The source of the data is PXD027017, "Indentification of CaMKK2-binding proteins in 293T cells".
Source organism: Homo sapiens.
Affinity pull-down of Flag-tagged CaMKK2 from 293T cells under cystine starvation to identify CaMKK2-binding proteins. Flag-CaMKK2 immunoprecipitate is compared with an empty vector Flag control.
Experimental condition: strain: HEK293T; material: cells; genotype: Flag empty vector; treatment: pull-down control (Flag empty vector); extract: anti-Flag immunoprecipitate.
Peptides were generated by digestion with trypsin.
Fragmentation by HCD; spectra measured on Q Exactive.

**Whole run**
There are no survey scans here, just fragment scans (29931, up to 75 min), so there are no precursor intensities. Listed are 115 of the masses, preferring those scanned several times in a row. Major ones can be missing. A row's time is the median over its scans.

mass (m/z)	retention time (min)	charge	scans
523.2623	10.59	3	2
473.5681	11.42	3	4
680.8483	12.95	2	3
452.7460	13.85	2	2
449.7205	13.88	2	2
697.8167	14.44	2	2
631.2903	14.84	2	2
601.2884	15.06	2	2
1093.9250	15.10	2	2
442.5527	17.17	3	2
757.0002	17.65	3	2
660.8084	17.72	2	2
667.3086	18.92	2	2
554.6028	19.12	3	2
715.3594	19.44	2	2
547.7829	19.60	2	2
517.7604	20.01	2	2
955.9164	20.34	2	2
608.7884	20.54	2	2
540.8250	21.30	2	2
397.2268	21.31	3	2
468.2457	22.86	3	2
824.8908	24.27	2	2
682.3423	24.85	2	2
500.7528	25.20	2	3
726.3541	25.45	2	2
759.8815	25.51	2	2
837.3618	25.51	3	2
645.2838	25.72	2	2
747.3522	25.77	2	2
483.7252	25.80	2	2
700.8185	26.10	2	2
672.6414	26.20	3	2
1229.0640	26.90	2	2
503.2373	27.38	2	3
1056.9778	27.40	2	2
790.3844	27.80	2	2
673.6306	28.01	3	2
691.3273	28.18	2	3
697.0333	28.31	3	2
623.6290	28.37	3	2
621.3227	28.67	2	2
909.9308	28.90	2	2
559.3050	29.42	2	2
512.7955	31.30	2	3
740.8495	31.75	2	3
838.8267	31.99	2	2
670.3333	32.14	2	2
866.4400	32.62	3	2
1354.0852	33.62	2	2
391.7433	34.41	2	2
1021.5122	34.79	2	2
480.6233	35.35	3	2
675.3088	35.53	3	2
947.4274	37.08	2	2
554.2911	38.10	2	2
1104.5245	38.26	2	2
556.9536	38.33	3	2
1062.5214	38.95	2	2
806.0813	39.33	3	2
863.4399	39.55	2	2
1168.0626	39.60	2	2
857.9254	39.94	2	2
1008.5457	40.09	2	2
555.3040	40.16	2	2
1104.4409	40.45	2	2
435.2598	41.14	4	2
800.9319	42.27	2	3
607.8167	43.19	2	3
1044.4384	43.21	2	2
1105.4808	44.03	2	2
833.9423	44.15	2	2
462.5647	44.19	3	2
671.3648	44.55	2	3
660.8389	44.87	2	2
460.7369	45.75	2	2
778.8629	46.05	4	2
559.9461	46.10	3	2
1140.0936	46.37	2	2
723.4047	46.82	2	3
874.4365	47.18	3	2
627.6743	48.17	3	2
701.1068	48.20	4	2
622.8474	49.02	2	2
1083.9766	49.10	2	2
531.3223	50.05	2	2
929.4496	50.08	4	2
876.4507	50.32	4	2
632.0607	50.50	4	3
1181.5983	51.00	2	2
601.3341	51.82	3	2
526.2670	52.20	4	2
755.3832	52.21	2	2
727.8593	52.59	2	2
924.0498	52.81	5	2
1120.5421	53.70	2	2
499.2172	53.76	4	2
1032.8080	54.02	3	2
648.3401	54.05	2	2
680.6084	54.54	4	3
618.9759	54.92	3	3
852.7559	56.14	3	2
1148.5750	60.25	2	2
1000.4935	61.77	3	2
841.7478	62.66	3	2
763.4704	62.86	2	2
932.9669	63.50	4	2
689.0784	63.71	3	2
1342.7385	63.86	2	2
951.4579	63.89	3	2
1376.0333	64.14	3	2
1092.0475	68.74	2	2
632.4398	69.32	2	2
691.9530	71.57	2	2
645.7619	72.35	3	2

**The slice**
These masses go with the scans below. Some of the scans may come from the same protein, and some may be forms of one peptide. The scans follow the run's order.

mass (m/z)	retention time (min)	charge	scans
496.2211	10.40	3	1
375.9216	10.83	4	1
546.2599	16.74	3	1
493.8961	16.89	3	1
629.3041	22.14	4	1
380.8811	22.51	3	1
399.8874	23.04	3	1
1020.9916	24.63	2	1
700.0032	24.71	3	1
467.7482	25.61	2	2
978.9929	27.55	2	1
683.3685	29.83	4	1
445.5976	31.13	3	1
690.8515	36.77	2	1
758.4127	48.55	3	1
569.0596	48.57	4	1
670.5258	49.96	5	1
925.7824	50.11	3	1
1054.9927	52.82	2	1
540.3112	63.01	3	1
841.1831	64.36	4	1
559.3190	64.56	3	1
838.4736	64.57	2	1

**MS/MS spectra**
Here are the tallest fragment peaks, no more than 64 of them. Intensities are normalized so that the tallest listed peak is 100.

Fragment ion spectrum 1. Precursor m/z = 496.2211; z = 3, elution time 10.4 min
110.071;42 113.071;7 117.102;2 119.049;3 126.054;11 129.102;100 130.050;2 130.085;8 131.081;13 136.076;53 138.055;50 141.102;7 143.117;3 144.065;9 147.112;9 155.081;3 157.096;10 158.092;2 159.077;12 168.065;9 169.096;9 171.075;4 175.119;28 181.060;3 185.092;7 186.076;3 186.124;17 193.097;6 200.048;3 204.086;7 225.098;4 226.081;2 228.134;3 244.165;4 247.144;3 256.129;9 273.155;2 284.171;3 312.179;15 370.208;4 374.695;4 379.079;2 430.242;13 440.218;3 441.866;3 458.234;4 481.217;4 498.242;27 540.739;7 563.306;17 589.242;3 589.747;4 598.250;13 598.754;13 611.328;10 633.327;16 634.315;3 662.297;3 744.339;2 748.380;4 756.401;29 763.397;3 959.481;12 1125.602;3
Call: YKDGC(cam)DHIGEHR (prob. 99%)
Protein: DNA oxidative demethylase ALKBH2 (ALKBH2, Q6NS38)
Assignments: 175.12 [y1 +R]; 312.18 [y2 +H]; 498.24 [y4 +GE]; 611.33 [y5 +I]; 748.38 [y6 +H]; 374.70 [y6^2]; 540.74 [y9^2 +GC(cam)D]; 598.25 [y10^2 +D]; 662.30 [y11^2 +K]; 441.87 [y11^3]; 158.09 [y1-NH3]; 481.22 [y4-NH3]; 589.24 [y10-H2O^2]; 589.75 [y10-NH3^2]; 110.07 [imm H]; 136.08 [imm Y]; 598.75 [y10^2 isotope]

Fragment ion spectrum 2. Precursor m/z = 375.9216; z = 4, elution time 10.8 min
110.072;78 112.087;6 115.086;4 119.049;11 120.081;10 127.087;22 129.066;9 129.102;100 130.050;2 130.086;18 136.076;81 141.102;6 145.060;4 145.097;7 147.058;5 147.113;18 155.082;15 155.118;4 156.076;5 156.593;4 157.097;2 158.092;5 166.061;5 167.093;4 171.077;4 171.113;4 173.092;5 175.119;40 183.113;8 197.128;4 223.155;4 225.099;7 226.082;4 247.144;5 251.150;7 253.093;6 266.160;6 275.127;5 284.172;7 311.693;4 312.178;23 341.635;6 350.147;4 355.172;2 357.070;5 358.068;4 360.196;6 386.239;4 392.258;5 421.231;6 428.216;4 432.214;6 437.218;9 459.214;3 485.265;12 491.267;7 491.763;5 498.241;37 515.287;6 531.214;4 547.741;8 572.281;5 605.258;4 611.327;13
Compared with scan 1, the neutral mass is about 14.02 Da heavier. The peaks in common include that scan's y1, y2, y4 and y5. Moved by the same mass, divided by the ion's charge: that scan's y9^2 to 547.74, y10^2 to 605.26.
Call: YKDGC(pam)DHIGEHR (prob. 70%)
Protein: DNA oxidative demethylase ALKBH2 (ALKBH2, Q6NS38), if the peptide is right
Assignments: 175.12 [y1 +R]; 312.18 [y2 +H]; 156.59 [y2^2]; 498.24 [y4 +GE]; 611.33 [y5 +I]; 432.21 [y7^2 +DH]; 547.74 [y9^2 +GC(pam)]; 605.26 [y10^2 +D]; 158.09 [y1-NH3]; 171.11 [int(IG)]; 223.16 [int(HI-CO)]; 225.10 [int(DH-CO)]; 251.15 [int(HI)]; 253.09 [int(DH)]; 437.22 [int(HIGE)]; 110.07 [imm H]; 112.09 [imm R-NH3]; 136.08 [imm Y]

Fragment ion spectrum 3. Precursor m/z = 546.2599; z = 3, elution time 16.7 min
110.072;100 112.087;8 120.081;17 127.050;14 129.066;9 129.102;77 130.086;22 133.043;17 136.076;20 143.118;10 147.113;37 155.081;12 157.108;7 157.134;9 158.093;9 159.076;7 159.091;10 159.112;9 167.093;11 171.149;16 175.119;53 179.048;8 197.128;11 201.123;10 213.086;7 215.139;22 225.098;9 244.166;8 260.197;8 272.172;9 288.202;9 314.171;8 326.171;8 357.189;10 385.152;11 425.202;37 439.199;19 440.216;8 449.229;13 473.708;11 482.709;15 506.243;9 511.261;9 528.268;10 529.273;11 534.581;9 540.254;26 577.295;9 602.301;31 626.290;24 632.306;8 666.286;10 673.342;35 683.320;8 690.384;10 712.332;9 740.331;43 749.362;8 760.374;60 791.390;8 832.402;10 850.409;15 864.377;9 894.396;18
Call: REAPGN(deam)GGHSAGPSWR (prob. 98%)
Protein: DNA oxidative demethylase ALKBH2 (ALKBH2, Q6NS38)
Assignments: 175.12 [y1 +R]; 602.30 [y5]; 673.34 [y6 +A]; 760.37 [y7 +S]; 506.24 [y10^2 +GGH]; 357.19 [b3 +REA]; 511.26 [b5 +PG]; 626.29 [b6 +N(deam)]; 683.32 [b7 +G]; 740.33 [b8 +G]; 439.20 [b9^2 +H]; 482.71 [b10^2 +S]; 157.11 [y1-H2O]; 158.09 [y1-NH3]; 440.22 [y8-H2O^2]; 666.29 [b7-NH3]; 473.71 [b10-H2O^2]; 712.33 [a8]; 540.25 [precursor-H2O^3]; 129.07 [int(AG)]; 155.08 [int(PG)]; 159.08 [int(SA)]; 225.10 [int(HS)]; 110.07 [imm H]; 112.09 [imm R-NH3]; 159.09 [imm W]

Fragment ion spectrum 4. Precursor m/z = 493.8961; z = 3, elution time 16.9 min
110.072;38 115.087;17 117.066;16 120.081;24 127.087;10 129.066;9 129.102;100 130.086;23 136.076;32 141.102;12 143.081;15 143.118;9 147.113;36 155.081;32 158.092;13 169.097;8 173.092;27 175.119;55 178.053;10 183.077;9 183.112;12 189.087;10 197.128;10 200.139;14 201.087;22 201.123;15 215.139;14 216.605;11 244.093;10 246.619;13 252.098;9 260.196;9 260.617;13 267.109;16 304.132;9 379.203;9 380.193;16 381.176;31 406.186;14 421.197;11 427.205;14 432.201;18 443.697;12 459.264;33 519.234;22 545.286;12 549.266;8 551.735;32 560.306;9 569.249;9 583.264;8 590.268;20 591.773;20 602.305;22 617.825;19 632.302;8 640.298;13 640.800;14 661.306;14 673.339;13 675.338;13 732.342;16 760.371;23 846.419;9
Against scan 3, this peptide measures about 157.09 Da lighter. Recurring here: that scan's y1, y5, y6 and y7.
Call: EAPGNGGHSAGPSWR (prob. 99%)
Protein: DNA oxidative demethylase ALKBH2 (ALKBH2, Q6NS38)
Assignments: 175.12 [y1 +R]; 545.29 [y4 +PSW]; 602.31 [y5 +G]; 673.34 [y6 +A]; 760.37 [y7 +S]; 591.77 [y12^2]; 640.30 [y13^2 +P]; 427.21 [y13^3]; 201.09 [b2 +EA]; 158.09 [y1-NH3]; 583.26 [y12-NH3^2]; 183.08 [b2-H2O]; 551.74 [b13-NH3^2]; 173.09 [a2]; 110.07 [imm H]; 640.80 [y13^2 isotope]
Likely also present: AKPPADPAAAASPC(cam)R/3 at m/z 493.92, with 200.14 [b2]; 432.20 [y3]; 519.23 [y4]; 590.27 [y5]; 661.31 [y6]; 732.34 [y7]

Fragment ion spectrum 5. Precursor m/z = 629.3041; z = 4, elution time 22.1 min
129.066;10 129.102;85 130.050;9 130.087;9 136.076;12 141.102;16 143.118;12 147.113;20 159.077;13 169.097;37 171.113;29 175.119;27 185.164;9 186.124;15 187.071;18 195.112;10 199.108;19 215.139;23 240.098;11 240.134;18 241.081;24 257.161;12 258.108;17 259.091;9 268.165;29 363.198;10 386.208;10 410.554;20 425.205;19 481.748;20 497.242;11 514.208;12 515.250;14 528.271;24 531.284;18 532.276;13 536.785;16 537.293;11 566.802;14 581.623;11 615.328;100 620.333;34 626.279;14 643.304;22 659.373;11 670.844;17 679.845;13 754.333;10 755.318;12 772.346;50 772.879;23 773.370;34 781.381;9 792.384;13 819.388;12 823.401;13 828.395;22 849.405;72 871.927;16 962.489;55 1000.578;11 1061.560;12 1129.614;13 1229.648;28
Call: KQEEQEPTGEEPAVLGGDKESTR (prob. 99%)
Protein: DNA oxidative demethylase ALKBH2 (ALKBH2, Q6NS38)
Assignments: 175.12 [y1 +R]; 363.20 [y3 +ST]; 620.33 [y5 +KE]; 792.38 [y7 +GD]; 849.41 [y8 +G]; 425.21 [y8^2]; 962.49 [y9 +L]; 481.75 [y9^2]; 1061.56 [y10 +V]; 531.28 [y10^2]; 566.80 [y11^2 +A]; 1229.65 [y12 +P]; 615.33 [y12^2]; 410.55 [y12^3]; 679.85 [y13^2 +E]; 772.88 [y15^2 +GE]; 823.40 [y16^2 +T]; 871.93 [y17^2 +P]; 581.62 [y17^3]; 257.16 [b2 +KQ]; 515.25 [b4 +EE]; 643.30 [b5 +Q]; 772.35 [b6 +E]; 670.84 [y13-H2O^2]; 240.13 [b2-NH3]; 626.28 [b5-NH3]; 754.33 [b6-H2O]; 755.32 [b6-NH3]; 141.10 [int(PA-CO)]; 143.12 [int(AV-CO)]; 159.08 [int(TG)]; 169.10 [int(PA)]; 171.11 [int(AV)]; 187.07 [int(GE)]; 199.11 [int(PT)]; 240.10 [int(QE-H2O)]; 241.08 [int(EE-H2O)]; 258.11 [int(QE)]; 259.09 [int(EE)]; 268.17 [int(PAV)]

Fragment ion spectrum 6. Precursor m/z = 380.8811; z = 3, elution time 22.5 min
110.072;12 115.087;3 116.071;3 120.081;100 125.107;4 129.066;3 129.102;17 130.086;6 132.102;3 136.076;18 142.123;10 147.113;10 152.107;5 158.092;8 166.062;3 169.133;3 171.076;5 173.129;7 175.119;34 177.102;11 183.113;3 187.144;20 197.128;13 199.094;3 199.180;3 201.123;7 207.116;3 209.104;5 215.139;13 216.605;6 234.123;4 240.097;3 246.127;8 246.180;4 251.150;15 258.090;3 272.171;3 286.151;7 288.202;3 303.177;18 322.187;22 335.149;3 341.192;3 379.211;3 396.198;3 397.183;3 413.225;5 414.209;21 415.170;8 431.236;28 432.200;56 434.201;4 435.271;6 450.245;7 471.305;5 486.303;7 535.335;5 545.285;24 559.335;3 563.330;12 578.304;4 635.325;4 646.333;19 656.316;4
Call: LHALAGFQQR (prob. 99%)
Protein: 28S rRNA (cytosine-C(5))-methyltransferase (NSUN5, Q96P11) (or a close relative)
Assignments: 175.12 [y1 +R]; 303.18 [y2 +Q]; 431.24 [y3 +Q]; 578.30 [y4 +F]; 635.33 [y5 +G]; 251.15 [b2 +LH]; 322.19 [b3 +A]; 435.27 [b4 +L]; 563.33 [b6 +AG]; 158.09 [y1-NH3]; 286.15 [y2-NH3]; 413.23 [y3-H2O]; 414.21 [y3-NH3]; 535.34 [a6]; 129.07 [int(AG)]; 209.10 [int(HA)]; 110.07 [imm H]; 120.08 [imm F]

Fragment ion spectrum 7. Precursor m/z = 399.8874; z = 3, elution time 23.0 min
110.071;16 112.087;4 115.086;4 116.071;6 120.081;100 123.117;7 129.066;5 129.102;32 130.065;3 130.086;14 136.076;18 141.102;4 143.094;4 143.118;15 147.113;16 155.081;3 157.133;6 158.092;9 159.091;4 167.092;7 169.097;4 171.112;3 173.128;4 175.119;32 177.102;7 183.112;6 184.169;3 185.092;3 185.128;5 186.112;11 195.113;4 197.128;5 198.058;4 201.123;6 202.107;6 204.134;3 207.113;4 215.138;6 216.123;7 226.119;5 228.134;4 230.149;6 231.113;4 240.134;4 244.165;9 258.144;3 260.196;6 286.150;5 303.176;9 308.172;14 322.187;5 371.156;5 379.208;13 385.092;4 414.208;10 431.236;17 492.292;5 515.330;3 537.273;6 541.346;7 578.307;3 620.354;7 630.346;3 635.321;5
Relative to scan 6, the neutral mass is about 57.02 Da heavier. Recurring here: scan 6's y1, y2, y3, y4 and y5. Moved by the same mass: scan 6's b2 to 308.17, b3 to 379.21, b4 to 492.29, b6 to 620.35.
Call: (cam)-LHALAGFQQR (prob. 70%) / LH(cam)ALAGFQQR (prob. 20%)
Protein: 28S rRNA (cytosine-C(5))-methyltransferase (NSUN5, Q96P11) (or a close relative)
Assignments for the first candidate: 175.12 [y1 +R]; 303.18 [y2 +Q]; 431.24 [y3 +Q]; 216.12 [y3^2]; 578.31 [y4 +F]; 635.32 [y5 +G]; 171.11 [b1 +(cam)-L]; 308.17 [b2 +H]; 379.21 [b3 +A]; 492.29 [b4 +L]; 620.35 [b6 +AG]; 158.09 [y1-NH3]; 286.15 [y2-NH3]; 414.21 [y3-NH3]; 143.12 [a1]; 129.07 [int(AG)]; 157.13 [int(AL-CO)]; 185.13 [int(AL)]; 322.19 [int(HAL)]; 110.07 [imm H]; 112.09 [imm R-NH3]; 120.08 [imm F]

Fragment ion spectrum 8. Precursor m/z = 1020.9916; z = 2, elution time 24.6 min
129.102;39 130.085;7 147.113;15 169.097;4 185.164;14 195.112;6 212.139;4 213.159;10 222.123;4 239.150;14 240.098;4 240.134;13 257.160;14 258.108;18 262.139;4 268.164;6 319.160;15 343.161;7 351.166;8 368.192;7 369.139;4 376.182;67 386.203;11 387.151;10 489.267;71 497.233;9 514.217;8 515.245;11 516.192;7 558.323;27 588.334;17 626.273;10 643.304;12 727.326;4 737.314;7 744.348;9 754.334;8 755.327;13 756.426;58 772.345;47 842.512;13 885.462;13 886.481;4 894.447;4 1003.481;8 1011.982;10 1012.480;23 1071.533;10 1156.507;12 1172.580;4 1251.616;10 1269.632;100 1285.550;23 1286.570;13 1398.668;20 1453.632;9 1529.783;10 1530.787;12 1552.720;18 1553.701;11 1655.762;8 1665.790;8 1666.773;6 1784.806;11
Relative to scan 5, this peptide measures about 473.22 Da lighter. Shared peaks include scan 5's b2, b4, b5 and b6. Shifted by that mass: that scan's y5 to 147.11 (y1 here), y7 to 319.16 (y3 here), y8 to 376.18 (y4 here), y9 to 489.27 (y5 here), y10 to 588.33 (y6 here).
Call: KQEEQEPTGEEPAVLGGDK (prob. 99%)
Protein: DNA oxidative demethylase ALKBH2 (ALKBH2, Q6NS38)
Assignments: 147.11 [y1 +K]; 262.14 [y2 +D]; 319.16 [y3 +G]; 376.18 [y4 +G]; 489.27 [y5 +L]; 588.33 [y6 +V]; 756.43 [y8 +PA]; 885.46 [y9 +E]; 1071.53 [y11 +GE]; 1172.58 [y12 +T]; 1269.63 [y13 +P]; 1398.67 [y14 +E]; 1655.76 [y16 +EQ]; 1784.81 [y17 +E]; 257.16 [b2 +KQ]; 386.20 [b3 +E]; 515.25 [b4 +E]; 643.30 [b5 +Q]; 772.35 [b6 +E]; 1156.51 [b10]; 1285.55 [b11 +E]; 1453.63 [b13 +PA]; 727.33 [b13^2]; 1552.72 [b14 +V]; 1665.79 [b15 +L]; 129.10 [y1-H2O]; 130.09 [y1-NH3]; 1251.62 [y13-H2O]; 239.15 [b2-H2O]; 240.13 [b2-NH3]; 368.19 [b3-H2O]; 497.23 [b4-H2O]; 626.27 [b5-NH3]; 754.33 [b6-H2O]; 755.33 [b6-NH3]; 744.35 [a6]; 1011.98 [precursor-H2O^2]; 1012.48 [precursor-NH3^2]; 169.10 [int(PA)]; 185.16 [int(VL-CO)]; 213.16 [int(VL)]; 240.10 [int(QE-H2O)]; 258.11 [int(QE)]; 268.16 [int(PAV)]; 343.16 [int(LGGD)]; 369.14 [int(QEE-H2O)]; 387.15 [int(QEE)]; 516.19 [int(EEQE)]

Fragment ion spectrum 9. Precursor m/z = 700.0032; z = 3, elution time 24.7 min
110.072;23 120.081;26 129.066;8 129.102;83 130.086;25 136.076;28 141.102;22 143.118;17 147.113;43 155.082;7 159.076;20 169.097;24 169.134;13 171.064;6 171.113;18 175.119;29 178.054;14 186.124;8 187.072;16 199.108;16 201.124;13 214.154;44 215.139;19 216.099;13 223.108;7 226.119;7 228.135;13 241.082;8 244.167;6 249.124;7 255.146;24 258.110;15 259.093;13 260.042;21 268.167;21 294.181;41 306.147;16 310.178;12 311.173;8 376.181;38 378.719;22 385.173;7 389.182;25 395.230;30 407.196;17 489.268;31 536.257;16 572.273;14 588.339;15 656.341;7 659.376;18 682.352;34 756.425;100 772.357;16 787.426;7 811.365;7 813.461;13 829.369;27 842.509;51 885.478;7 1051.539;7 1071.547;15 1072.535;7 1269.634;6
Compared with scan 8, this peptide measures about 57.02 Da heavier. Recurring here: that scan's y1, y4, y5, y6, y8, y9, y11 and y13. Moved by the same mass: that scan's b4 to 572.27, b6 to 829.37.
Call: (cam)-KQEEQEPTGEEPAVLGGDK (prob. 65%) / K(cam)QEEQEPTGEEPAVLGGDK (prob. 5%)
Protein: DNA oxidative demethylase ALKBH2 (ALKBH2, Q6NS38), if the peptide is right
Assignments for the first candidate: 147.11 [y1 +K]; 376.18 [y4 +GGD]; 489.27 [y5 +L]; 588.34 [y6 +V]; 659.38 [y7 +A]; 756.43 [y8 +P]; 378.72 [y8^2]; 885.48 [y9 +E]; 1071.55 [y11 +GE]; 1269.63 [y13 +PT]; 186.12 [b1 +(cam)-K]; 572.27 [b4 +QEE]; 829.37 [b6 +QE]; 129.10 [y1-H2O]; 130.09 [y1-NH3]; 811.37 [b6-H2O]; 228.14 [int(LGG)]; 268.17 [int(PAV)]; 385.17 [int(EPTG)]

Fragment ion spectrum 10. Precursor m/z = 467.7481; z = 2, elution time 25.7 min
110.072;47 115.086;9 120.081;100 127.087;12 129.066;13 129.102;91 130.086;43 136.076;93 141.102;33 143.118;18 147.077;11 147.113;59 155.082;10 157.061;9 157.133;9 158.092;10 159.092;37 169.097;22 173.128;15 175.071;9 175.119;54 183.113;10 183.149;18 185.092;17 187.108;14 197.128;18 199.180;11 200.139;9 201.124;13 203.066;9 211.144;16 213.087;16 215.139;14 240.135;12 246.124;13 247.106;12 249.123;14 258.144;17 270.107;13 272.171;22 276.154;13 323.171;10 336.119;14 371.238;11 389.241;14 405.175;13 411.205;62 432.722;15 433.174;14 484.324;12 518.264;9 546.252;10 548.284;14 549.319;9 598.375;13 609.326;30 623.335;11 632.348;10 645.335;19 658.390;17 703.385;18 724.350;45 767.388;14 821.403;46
Call: IPDGYLEK (prob. 99%)
Protein: Cyclin-dependent kinase 17 (CDK17, Q00537)
Assignments: 147.11 [y1 +K]; 276.15 [y2 +E]; 389.24 [y3 +L]; 609.33 [y5 +GY]; 724.35 [y6 +D]; 821.40 [y7 +P]; 411.21 [y7^2]; 211.14 [b2 +IP]; 546.25 [b5 +DGY]; 129.10 [y1-H2O]; 130.09 [y1-NH3]; 258.14 [y2-H2O]; 183.15 [a2]; 518.26 [a5]; 270.11 [int(PDG)]; 336.12 [int(DGY)]; 433.17 [int(PDGY)]; 136.08 [imm Y]

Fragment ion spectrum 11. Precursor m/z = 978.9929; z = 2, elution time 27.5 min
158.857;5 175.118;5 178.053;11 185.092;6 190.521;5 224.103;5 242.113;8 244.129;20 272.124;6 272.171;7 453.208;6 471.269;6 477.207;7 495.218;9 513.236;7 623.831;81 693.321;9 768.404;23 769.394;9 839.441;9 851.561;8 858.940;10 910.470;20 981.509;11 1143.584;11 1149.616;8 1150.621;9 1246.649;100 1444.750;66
Call: GPSPSSPTPPAAAAPAEQAPR (prob. 99%)
Protein: Glucocorticoid-induced transcript 1 protein (GLCCI1, Q86VQ1)
Assignments: 175.12 [y1 +R]; 272.17 [y2 +P]; 471.27 [y4 +QA]; 768.40 [y7 +PAE]; 839.44 [y8 +A]; 910.47 [y9 +A]; 981.51 [y10 +A]; 1149.62 [y12 +PA]; 1246.65 [y13 +P]; 623.83 [y13^2]; 1444.75 [y15 +PT]; 242.11 [b3 +GPS]; 513.24 [b6 +PSS]; 224.10 [b3-H2O]; 495.22 [b6-H2O]; 693.32 [b8-H2O]; 185.09 [int(PS)]; 272.12 [int(SPS)]; 1150.62 [y12 isotope]

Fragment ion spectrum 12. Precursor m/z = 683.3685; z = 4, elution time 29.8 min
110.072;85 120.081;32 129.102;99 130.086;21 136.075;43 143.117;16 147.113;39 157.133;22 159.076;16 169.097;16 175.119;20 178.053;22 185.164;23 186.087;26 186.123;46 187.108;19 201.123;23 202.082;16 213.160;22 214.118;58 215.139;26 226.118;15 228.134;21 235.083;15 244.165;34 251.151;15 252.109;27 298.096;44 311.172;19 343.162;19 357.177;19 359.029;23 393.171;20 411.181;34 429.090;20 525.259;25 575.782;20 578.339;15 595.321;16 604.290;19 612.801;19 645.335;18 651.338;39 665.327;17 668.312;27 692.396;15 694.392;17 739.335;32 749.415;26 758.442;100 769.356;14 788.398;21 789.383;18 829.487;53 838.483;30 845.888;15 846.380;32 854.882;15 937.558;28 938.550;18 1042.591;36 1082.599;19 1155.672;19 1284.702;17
Call: HC(cam)IPLKPSNELTNSTVVIDTHKPK picked at isotope +2 (prob. 85%)
Protein: Cytoskeleton-associated protein 2 (CKAP2, Q8WWK9)
Assignments: 147.11 [y1 +K]; 244.17 [y2 +P]; 838.48 [y7]; 937.56 [y8 +V]; 298.10 [b2 +HC(cam)]; 411.18 [b3 +I]; 749.42 [b6 +PLK]; 645.34 [b11^2]; 129.10 [y1-H2O]; 130.09 [y1-NH3]; 393.17 [b3-H2O]; 357.18 [int(NEL)]; 110.07 [imm H]

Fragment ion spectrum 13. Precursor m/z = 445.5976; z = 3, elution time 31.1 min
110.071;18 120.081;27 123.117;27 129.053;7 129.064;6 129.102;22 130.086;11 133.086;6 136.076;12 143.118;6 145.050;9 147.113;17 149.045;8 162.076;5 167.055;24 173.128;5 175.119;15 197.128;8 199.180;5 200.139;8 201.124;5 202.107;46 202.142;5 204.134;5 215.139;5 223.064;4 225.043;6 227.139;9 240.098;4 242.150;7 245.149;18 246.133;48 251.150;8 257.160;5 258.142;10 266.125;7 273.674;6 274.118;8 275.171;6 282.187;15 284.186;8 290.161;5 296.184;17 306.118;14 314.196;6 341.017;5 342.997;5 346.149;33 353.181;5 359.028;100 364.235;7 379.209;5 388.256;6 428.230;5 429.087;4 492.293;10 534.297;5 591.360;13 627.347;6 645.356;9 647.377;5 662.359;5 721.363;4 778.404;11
Call: LLHQVVEQLQK (prob. 99%)
Protein: DNA polymerase beta (POLB, P06746)
Assignments: 147.11 [y1 +K]; 275.17 [y2 +Q]; 388.26 [y3 +L]; 645.36 [y5 +EQ]; 364.24 [b3 +LLH]; 492.29 [b4 +Q]; 591.36 [b5 +V]; 296.18 [b5^2]; 129.10 [y1-H2O]; 130.09 [y1-NH3]; 257.16 [y2-H2O]; 258.14 [y2-NH3]; 627.35 [y5-H2O]; 199.18 [a2]; 110.07 [imm H]

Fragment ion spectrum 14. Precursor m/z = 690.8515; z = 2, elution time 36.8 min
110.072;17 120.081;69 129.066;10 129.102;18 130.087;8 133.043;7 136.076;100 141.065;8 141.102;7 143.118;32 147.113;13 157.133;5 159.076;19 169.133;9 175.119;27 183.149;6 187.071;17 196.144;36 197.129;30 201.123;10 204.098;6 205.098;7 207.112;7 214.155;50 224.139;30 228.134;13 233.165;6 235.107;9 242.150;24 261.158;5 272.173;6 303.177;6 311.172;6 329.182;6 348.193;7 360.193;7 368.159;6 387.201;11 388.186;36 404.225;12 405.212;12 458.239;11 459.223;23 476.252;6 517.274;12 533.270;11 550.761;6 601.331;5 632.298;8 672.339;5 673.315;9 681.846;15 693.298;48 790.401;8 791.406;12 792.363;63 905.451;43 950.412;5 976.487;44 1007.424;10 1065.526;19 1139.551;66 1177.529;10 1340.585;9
Call: QLYALVC(cam)ETQR (prob. 99%)
Protein: 28S rRNA (cytosine-C(5))-methyltransferase (NSUN5, Q96P11)
Assignments: 175.12 [y1 +R]; 303.18 [y2 +Q]; 404.23 [y3 +T]; 533.27 [y4 +E]; 693.30 [y5 +C(cam)]; 792.36 [y6 +V]; 905.45 [y7 +L]; 976.49 [y8 +A]; 1139.55 [y9 +Y]; 242.15 [b2 +QL]; 405.21 [b3 +Y]; 476.25 [b4 +A]; 224.14 [b2-H2O]; 387.20 [b3-H2O]; 388.19 [b3-NH3]; 458.24 [b4-H2O]; 459.22 [b4-NH3]; 214.16 [a2]; 681.85 [precursor-H2O^2]; 207.11 [int(YA-CO)]; 235.11 [int(YA)]; 348.19 [int(LYA)]; 133.04 [imm C(cam)]; 136.08 [imm Y]
Likely also present: FGYVQHYGLGSAC(cam)DNVER/3 at m/z 691.32, with 205.10 [b2]; 368.16 [b3]; 517.27 [y4]; 632.30 [y5]; 1007.42 [y9]; 1177.53 [y11]; 1340.59 [y12]

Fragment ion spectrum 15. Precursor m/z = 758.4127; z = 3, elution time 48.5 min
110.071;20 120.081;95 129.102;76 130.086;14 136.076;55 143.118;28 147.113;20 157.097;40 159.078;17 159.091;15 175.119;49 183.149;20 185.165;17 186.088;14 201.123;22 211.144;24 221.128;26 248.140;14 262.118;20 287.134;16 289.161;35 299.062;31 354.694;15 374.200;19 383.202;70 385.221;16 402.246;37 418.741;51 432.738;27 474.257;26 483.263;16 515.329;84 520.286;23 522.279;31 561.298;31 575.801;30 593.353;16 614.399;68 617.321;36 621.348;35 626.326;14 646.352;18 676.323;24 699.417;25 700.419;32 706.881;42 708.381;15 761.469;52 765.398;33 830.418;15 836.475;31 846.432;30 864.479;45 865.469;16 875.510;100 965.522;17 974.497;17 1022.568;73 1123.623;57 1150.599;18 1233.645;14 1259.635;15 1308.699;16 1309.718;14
Call: IRDHVSGVTGQTFNFVLINR (prob. 99%)
Protein: DNA oxidative demethylase ALKBH2 (ALKBH2, Q6NS38)
Assignments: 175.12 [y1 +R]; 289.16 [y2 +N]; 402.25 [y3 +I]; 515.33 [y4 +L]; 614.40 [y5 +V]; 761.47 [y6 +F]; 875.51 [y7 +N]; 1022.57 [y8 +F]; 1123.62 [y9 +T]; 1308.70 [y11 +GQ]; 385.22 [b3 +IRD]; 522.28 [b4 +H]; 621.35 [b5 +V]; 708.38 [b6 +S]; 354.69 [b6^2]; 765.40 [b7 +G]; 383.20 [b7^2]; 864.48 [b8 +V]; 432.74 [b8^2]; 965.52 [b9 +T]; 483.26 [b9^2]; 1150.60 [b11 +GQ]; 575.80 [b11^2]; 626.33 [b12^2 +T]; 830.42 [b15^2 +FNF]; 646.35 [y11-NH3^2]; 374.20 [b7-H2O^2]; 474.26 [b9-H2O^2]; 1233.65 [b12-H2O]; 617.32 [b12-H2O^2]; 593.35 [a5]; 836.48 [a8]; 129.10 [int(GV-CO)]; 157.10 [int(GV)]; 159.08 [int(TG)]; 186.09 [int(GQ)]; 201.12 [int(VT)]; 262.12 [int(FN)]; 287.13 [int(TGQ)]; 110.07 [imm H]; 120.08 [imm F]

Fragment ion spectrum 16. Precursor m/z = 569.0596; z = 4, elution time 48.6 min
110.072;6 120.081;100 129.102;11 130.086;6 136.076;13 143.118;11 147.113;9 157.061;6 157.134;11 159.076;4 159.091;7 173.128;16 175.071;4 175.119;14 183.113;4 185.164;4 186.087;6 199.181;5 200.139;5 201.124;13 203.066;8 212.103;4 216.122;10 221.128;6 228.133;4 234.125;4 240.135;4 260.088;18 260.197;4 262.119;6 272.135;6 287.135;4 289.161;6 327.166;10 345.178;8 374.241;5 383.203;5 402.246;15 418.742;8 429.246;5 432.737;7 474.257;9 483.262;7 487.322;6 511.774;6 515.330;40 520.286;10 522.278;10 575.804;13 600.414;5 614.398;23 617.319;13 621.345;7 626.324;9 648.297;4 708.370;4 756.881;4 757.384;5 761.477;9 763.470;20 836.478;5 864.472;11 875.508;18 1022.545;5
The same neutral mass as scan 15, at another charge and at about the same time. Shared peaks include that scan's b11^2, b12^2, y1, y2, y3, y4, y5 and y7.
Call: IRDHVSGVTGQTFNFVLINR (prob. 99%)
Protein: DNA oxidative demethylase ALKBH2 (ALKBH2, Q6NS38)
Assignments: 175.12 [y1 +R]; 289.16 [y2 +N]; 402.25 [y3 +I]; 515.33 [y4 +L]; 614.40 [y5 +V]; 875.51 [y7 +NF]; 522.28 [b4]; 621.35 [b5 +V]; 383.20 [b7^2 +SG]; 864.47 [b8 +V]; 432.74 [b8^2]; 483.26 [b9^2 +T]; 1022.55 [b10 +G]; 511.77 [b10^2]; 575.80 [b11^2 +Q]; 626.32 [b12^2 +T]; 756.88 [b14^2 +FN]; 272.14 [y2-NH3]; 474.26 [b9-H2O^2]; 617.32 [b12-H2O^2]; 836.48 [a8]; 159.08 [int(TG)]; 173.13 [int(VT-CO)]; 183.11 [int(VT-H2O)]; 186.09 [int(GQ)]; 200.14 [int(IN-CO)]; 201.12 [int(VT)]; 228.13 [int(IN)]; 234.13 [int(FN-CO)]; 262.12 [int(FN)]; 287.14 [int(TGQ)]; 345.18 [int(SGVT)]; 110.07 [imm H]; 120.08 [imm F]; 757.38 [b14^2 isotope]

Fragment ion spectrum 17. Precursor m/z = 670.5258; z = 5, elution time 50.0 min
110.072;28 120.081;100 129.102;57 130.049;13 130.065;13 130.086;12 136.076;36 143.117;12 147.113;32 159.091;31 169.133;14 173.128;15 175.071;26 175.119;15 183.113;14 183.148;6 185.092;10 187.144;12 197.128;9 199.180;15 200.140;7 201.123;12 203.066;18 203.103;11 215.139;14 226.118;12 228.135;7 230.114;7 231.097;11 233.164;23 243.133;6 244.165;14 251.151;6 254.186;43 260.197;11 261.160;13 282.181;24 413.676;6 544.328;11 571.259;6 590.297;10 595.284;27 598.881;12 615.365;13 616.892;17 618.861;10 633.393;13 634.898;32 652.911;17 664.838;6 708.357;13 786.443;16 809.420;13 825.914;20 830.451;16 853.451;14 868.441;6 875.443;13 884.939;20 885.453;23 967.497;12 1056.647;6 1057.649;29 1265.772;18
Call: DSNQTPHLLLTEDDPQSQHM(ox)TLSQAFHLK picked at isotope +1 (prob. 85%)
Protein: Cytoskeleton-associated protein 2 (CKAP2, Q8WWK9)
Assignments: 147.11 [y1 +K]; 260.20 [y2 +L]; 544.33 [y4 +FH]; 615.37 [y5 +A]; 830.45 [y7 +SQ]; 664.84 [y11^2]; 884.94 [y15^2]; 590.30 [y15^3]; 203.07 [b2 +DS]; 129.10 [y1-H2O]; 130.09 [y1-NH3]; 175.07 [a2]; 110.07 [imm H]; 120.08 [imm F]

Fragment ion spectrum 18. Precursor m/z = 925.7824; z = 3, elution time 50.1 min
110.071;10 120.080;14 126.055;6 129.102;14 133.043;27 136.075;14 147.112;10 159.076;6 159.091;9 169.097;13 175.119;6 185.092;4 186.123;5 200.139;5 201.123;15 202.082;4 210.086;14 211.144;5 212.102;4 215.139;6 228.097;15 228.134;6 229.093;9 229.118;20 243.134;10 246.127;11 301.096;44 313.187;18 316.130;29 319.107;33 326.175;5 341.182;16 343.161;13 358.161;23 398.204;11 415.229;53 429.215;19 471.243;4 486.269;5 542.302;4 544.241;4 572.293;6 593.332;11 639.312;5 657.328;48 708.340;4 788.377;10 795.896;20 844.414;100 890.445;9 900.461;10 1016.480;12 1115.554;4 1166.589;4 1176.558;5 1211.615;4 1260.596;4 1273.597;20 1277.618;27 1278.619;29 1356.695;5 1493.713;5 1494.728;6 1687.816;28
Call: ASC(cam)LPAM(ox)LLDPPPGSHVIDAC(cam)AAPGNK (prob. 90%)
Protein: 28S rRNA (cytosine-C(5))-methyltransferase (NSUN5, Q96P11)
Assignments: 147.11 [y1 +K]; 415.23 [y4 +PGN]; 486.27 [y5 +A]; 788.38 [y8 +AC(cam)A]; 1016.48 [y10 +ID]; 1115.55 [y11 +V]; 1493.71 [y15]; 795.90 [y16^2 +P]; 1687.82 [y17 +P]; 844.41 [y17^2]; 159.08 [b2 +AS]; 319.11 [b3 +C(cam)]; 129.10 [y1-H2O]; 398.20 [y4-NH3]; 301.10 [b3-H2O]; 316.13 [int(PAM(ox))]; 429.22 [int(LPAM(ox))]; 542.30 [int(PAM(ox)LL)]; 657.33 [int(PAM(ox)LLD)]; 110.07 [imm H]; 133.04 [imm C(cam)]; 1494.73 [y15 isotope]

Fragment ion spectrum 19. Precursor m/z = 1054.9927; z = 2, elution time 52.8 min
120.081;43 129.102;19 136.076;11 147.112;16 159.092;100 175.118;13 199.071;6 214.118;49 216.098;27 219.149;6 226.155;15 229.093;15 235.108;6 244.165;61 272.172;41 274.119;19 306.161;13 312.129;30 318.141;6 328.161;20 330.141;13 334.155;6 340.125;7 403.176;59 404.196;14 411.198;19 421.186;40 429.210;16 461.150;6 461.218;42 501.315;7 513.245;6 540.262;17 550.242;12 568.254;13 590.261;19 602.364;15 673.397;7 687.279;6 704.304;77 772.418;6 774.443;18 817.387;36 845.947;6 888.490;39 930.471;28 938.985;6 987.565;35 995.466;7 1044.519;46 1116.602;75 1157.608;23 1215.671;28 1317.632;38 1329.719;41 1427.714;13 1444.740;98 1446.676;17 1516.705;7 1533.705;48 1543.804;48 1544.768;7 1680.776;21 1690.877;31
Call: VNNTFSEC(cam)LNLINEGC(cam)PK (prob. 99%)
Protein: Cytoskeleton-associated protein 2 (CKAP2, Q8WWK9)
Assignments: 147.11 [y1 +K]; 244.17 [y2 +P]; 404.20 [y3 +C(cam)]; 461.22 [y4 +G]; 590.26 [y5 +E]; 704.30 [y6 +N]; 817.39 [y7 +I]; 930.47 [y8 +L]; 1044.52 [y9 +N]; 1157.61 [y10 +L]; 1317.63 [y11 +C(cam)]; 1446.68 [y12 +E]; 1533.71 [y13 +S]; 1680.78 [y14 +F]; 214.12 [b2 +VN]; 328.16 [b3 +N]; 429.21 [b4 +T]; 129.10 [y1-H2O]; 226.16 [y2-H2O]; 687.28 [y6-NH3]; 411.20 [b4-H2O]; 312.13 [int(NNT-H2O)]; 330.14 [int(NNT)]; 120.08 [imm F]

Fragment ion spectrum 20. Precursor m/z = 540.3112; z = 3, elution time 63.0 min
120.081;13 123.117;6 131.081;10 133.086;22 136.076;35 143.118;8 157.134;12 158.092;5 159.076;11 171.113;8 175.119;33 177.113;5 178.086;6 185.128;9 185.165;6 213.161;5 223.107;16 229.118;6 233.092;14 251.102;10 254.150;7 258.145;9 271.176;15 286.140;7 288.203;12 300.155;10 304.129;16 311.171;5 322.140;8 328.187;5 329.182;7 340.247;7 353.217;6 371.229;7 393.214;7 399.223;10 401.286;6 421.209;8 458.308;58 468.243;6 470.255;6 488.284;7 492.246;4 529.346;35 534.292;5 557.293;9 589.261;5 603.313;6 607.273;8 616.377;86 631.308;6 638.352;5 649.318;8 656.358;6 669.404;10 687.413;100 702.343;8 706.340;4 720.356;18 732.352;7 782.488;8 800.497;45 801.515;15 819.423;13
Call: YSAVLDAVIASAGLLR (prob. 99%)
Protein: 28S rRNA (cytosine-C(5))-methyltransferase (NSUN5, Q96P11)
Assignments: 175.12 [y1 +R]; 288.20 [y2 +L]; 401.29 [y3 +L]; 458.31 [y4 +G]; 529.35 [y5 +A]; 616.38 [y6 +S]; 687.41 [y7 +A]; 800.50 [y8 +I]; 251.10 [b2 +YS]; 322.14 [b3 +A]; 421.21 [b4 +V]; 534.29 [b5 +L]; 649.32 [b6 +D]; 720.36 [b7 +A]; 819.42 [b8 +V]; 158.09 [y1-NH3]; 271.18 [y2-NH3]; 669.40 [y7-H2O]; 782.49 [y8-H2O]; 233.09 [b2-H2O]; 304.13 [b3-H2O]; 631.31 [b6-H2O]; 702.34 [b7-H2O]; 223.11 [a2]; 393.21 [a4]; 131.08 [int(SA-CO)]; 143.12 [int(AV-CO)]; 157.13 [int(IA-CO)]; 159.08 [int(SA)]; 171.11 [int(AV)]; 185.13 [int(IA)]; 185.17 [int(VL-CO)]; 213.16 [int(VL)]; 229.12 [int(LD)]; 258.15 [int(SAV)]; 286.14 [int(DAV)]; 300.16 [int(LDA)]; 328.19 [int(VLD)]; 329.18 [int(SAGL)]; 371.23 [int(SAVL)]; 399.22 [int(AVLD)]; 136.08 [imm Y]

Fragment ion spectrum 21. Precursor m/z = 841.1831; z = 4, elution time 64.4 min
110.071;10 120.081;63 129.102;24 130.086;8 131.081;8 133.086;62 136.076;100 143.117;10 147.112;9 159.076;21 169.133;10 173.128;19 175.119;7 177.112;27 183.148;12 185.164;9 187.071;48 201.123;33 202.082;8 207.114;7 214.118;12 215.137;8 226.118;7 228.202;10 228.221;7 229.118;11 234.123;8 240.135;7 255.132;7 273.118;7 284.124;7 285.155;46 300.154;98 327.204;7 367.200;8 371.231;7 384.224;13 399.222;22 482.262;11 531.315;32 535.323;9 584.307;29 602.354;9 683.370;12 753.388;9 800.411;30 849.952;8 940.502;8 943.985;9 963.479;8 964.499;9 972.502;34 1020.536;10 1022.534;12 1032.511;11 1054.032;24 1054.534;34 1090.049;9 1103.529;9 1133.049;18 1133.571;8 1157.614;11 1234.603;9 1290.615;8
Call: DALVNAVVDSLSAYGSTVSNLQHSALM(ox)APSSLK (prob. 99%)
Protein: Protein transport protein Sec24B (SEC24B, O95487)
Assignments: 147.11 [y1 +K]; 531.32 [y5]; 602.35 [y6 +A]; 1020.54 [y10]; 1157.61 [y11 +H]; 800.41 [y15^2]; 849.95 [y16^2 +V]; 943.99 [y18^2 +ST]; 972.50 [y19^2 +G]; 1054.03 [y20^2 +Y]; 1133.05 [y22^2 +SA]; 1290.62 [y25^2 +DSL]; 187.07 [b2 +DA]; 300.15 [b3 +L]; 399.22 [b4 +V]; 584.31 [b6 +NA]; 683.37 [b7 +V]; 129.10 [y1-H2O]; 130.09 [y1-NH3]; 940.50 [y19-CH4SO^2]; 963.48 [y19-H2O^2]; 159.08 [a2]; 371.23 [a4]; 173.13 [int(SL-CO)]; 201.12 [int(SL)]; 202.08 [int(SN)]; 214.12 [int(VN)]; 285.16 [int(VNA)]; 327.20 [int(LVN)]; 384.22 [int(VNAV)]; 110.07 [imm H]; 136.08 [imm Y]; 1054.53 [y20^2 isotope]

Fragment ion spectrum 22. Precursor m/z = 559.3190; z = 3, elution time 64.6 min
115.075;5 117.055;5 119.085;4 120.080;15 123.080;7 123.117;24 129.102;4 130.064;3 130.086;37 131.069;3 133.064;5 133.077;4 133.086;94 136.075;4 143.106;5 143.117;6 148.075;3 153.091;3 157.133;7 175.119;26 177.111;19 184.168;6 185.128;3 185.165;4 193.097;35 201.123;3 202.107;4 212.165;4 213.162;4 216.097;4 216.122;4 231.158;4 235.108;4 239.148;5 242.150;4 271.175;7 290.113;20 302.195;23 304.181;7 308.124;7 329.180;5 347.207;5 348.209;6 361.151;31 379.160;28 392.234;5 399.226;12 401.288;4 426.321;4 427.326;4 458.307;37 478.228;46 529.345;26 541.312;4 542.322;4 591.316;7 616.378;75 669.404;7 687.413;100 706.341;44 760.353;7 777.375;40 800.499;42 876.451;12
Against scan 20, the neutral mass is about 57.02 Da heavier. The peaks in common include scan 20's y1, y3, y4, y5, y6, y7 and y8. Shifted by that mass: scan 20's b2 to 308.12, b3 to 379.16, b4 to 478.23, b5 to 591.32, b6 to 706.34.
Call: (cam)-YSAVLDAVIASAGLLR (prob. 75%)
Protein: 28S rRNA (cytosine-C(5))-methyltransferase (NSUN5, Q96P11), if the peptide is right
Assignments: 175.12 [y1 +R]; 401.29 [y3 +LL]; 458.31 [y4 +G]; 529.35 [y5 +A]; 616.38 [y6 +S]; 687.41 [y7 +A]; 800.50 [y8 +I]; 308.12 [b2 +(cam)-YS]; 379.16 [b3 +A]; 478.23 [b4 +V]; 591.32 [b5 +L]; 706.34 [b6 +D]; 777.38 [b7 +A]; 876.45 [b8 +V]; 271.18 [y2-NH3]; 669.40 [y7-H2O]; 392.23 [y8-NH3^2]; 290.11 [b2-H2O]; 361.15 [b3-H2O]; 193.10 [a1]; 157.13 [int(IA-CO)]; 185.13 [int(IA)]; 185.17 [int(VL-CO)]; 213.16 [int(VL)]; 216.10 [int(SAG)]; 242.15 [int(AGL)]; 329.18 [int(SAGL)]; 399.23 [int(AVLD)]; 136.08 [imm Y]

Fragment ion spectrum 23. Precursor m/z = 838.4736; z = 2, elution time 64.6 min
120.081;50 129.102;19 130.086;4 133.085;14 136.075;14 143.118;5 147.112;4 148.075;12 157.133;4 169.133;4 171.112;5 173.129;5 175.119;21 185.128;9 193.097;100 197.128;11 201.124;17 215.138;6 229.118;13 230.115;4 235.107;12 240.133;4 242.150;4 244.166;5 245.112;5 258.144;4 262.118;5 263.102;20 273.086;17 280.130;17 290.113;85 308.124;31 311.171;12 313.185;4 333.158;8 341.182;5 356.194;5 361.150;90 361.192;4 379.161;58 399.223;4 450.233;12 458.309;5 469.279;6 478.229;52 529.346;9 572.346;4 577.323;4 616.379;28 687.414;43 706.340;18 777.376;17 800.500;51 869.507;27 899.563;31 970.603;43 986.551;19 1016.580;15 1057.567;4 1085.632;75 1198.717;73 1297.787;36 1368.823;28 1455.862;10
Against scan 20, this peptide measures about 57.02 Da heavier. The peaks in common include scan 20's y1, y4, y5, y6, y7 and y8. Shifted by that mass: that scan's b2 to 308.12, b3 to 379.16, b4 to 478.23, b6 to 706.34, b7 to 777.38.
Call: (cam)-YSAVLDAVIASAGLLR (prob. 90%)
Protein: 28S rRNA (cytosine-C(5))-methyltransferase (NSUN5, Q96P11)
Assignments: 175.12 [y1 +R]; 458.31 [y4 +GLL]; 529.35 [y5 +A]; 616.38 [y6 +S]; 687.41 [y7 +A]; 800.50 [y8 +I]; 899.56 [y9 +V]; 970.60 [y10 +A]; 1085.63 [y11 +D]; 1198.72 [y12 +L]; 1297.79 [y13 +V]; 1368.82 [y14 +A]; 1455.86 [y15 +S]; 308.12 [b2 +(cam)-YS]; 379.16 [b3 +A]; 478.23 [b4 +V]; 706.34 [b6 +LD]; 777.38 [b7 +A]; 290.11 [b2-H2O]; 361.15 [b3-H2O]; 193.10 [a1]; 280.13 [a2]; 450.23 [a4]; 143.12 [int(AV-CO)]; 157.13 [int(IA-CO)]; 171.11 [int(AV)]; 185.13 [int(IA)]; 201.12 [int(LD-CO)]; 229.12 [int(LD)]; 230.12 [int(ASA)]; 240.13 [int(SAV-H2O)]; 242.15 [int(AGL)]; 258.14 [int(SAV)]; 399.22 [int(AVLD)]; 136.08 [imm Y]

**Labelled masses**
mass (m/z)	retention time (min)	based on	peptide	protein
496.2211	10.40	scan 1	YKDGC(cam)DHIGEHR	ALKBH2
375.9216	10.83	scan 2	YKDGC(pam)DHIGEHR (uncertain)	ALKBH2, if the peptide is right
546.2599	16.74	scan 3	REAPGN(deam)GGHSAGPSWR	ALKBH2
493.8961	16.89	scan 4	EAPGNGGHSAGPSWR	ALKBH2
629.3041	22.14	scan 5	KQEEQEPTGEEPAVLGGDKESTR	ALKBH2
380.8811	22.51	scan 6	LHALAGFQQR	NSUN5 (or a close relative)
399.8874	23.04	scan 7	(cam)-LHALAGFQQR (site uncertain)	NSUN5 (or a close relative)
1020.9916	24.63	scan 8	KQEEQEPTGEEPAVLGGDK	ALKBH2
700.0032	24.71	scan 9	(cam)-KQEEQEPTGEEPAVLGGDK (uncertain)	ALKBH2, if the peptide is right
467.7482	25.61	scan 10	IPDGYLEK	CDK17
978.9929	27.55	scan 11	GPSPSSPTPPAAAAPAEQAPR	GLCCI1
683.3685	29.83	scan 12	HC(cam)IPLKPSNELTNSTVVIDTHKPK picked at isotope +2	CKAP2
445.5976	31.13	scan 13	LLHQVVEQLQK	POLB
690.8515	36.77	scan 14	QLYALVC(cam)ETQR	NSUN5
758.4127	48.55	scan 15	IRDHVSGVTGQTFNFVLINR	ALKBH2
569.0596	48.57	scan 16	IRDHVSGVTGQTFNFVLINR	ALKBH2
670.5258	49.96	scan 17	DSNQTPHLLLTEDDPQSQHM(ox)TLSQAFHLK picked at isotope +1	CKAP2
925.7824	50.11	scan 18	ASC(cam)LPAM(ox)LLDPPPGSHVIDAC(cam)AAPGNK	NSUN5
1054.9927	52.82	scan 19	VNNTFSEC(cam)LNLINEGC(cam)PK	CKAP2
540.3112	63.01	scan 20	YSAVLDAVIASAGLLR	NSUN5
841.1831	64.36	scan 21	DALVNAVVDSLSAYGSTVSNLQHSALM(ox)APSSLK	SEC24B
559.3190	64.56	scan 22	(cam)-YSAVLDAVIASAGLLR (uncertain)	NSUN5, if the peptide is right
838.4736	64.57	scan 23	(cam)-YSAVLDAVIASAGLLR	NSUN5

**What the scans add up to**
- Scans 1, 3, 4, 5, 8, 15 and 16: 6 peptides of DNA oxidative demethylase ALKBH2 (ALKBH2, Q6NS38). These scans cover residues 16-38, 43-58 and 141-172 of its 261 residues. Scans 2 and 9 may belong here too.
- Scans 6, 7, 14, 18, 20 and 23: 4 peptides of 28S rRNA (cytosine-C(5))-methyltransferase (NSUN5, Q96P11). These scans cover residues 35-61, 214-240 and 331-340 of its 429 residues. 1 of the peptides could also come from a close relative. Scan 22 may belong here too.
- Scans 12, 17 and 19: 3 peptides of Cytoskeleton-associated protein 2 (CKAP2, Q8WWK9). These scans cover residues 99-151 and 423-440 of its 683 residues.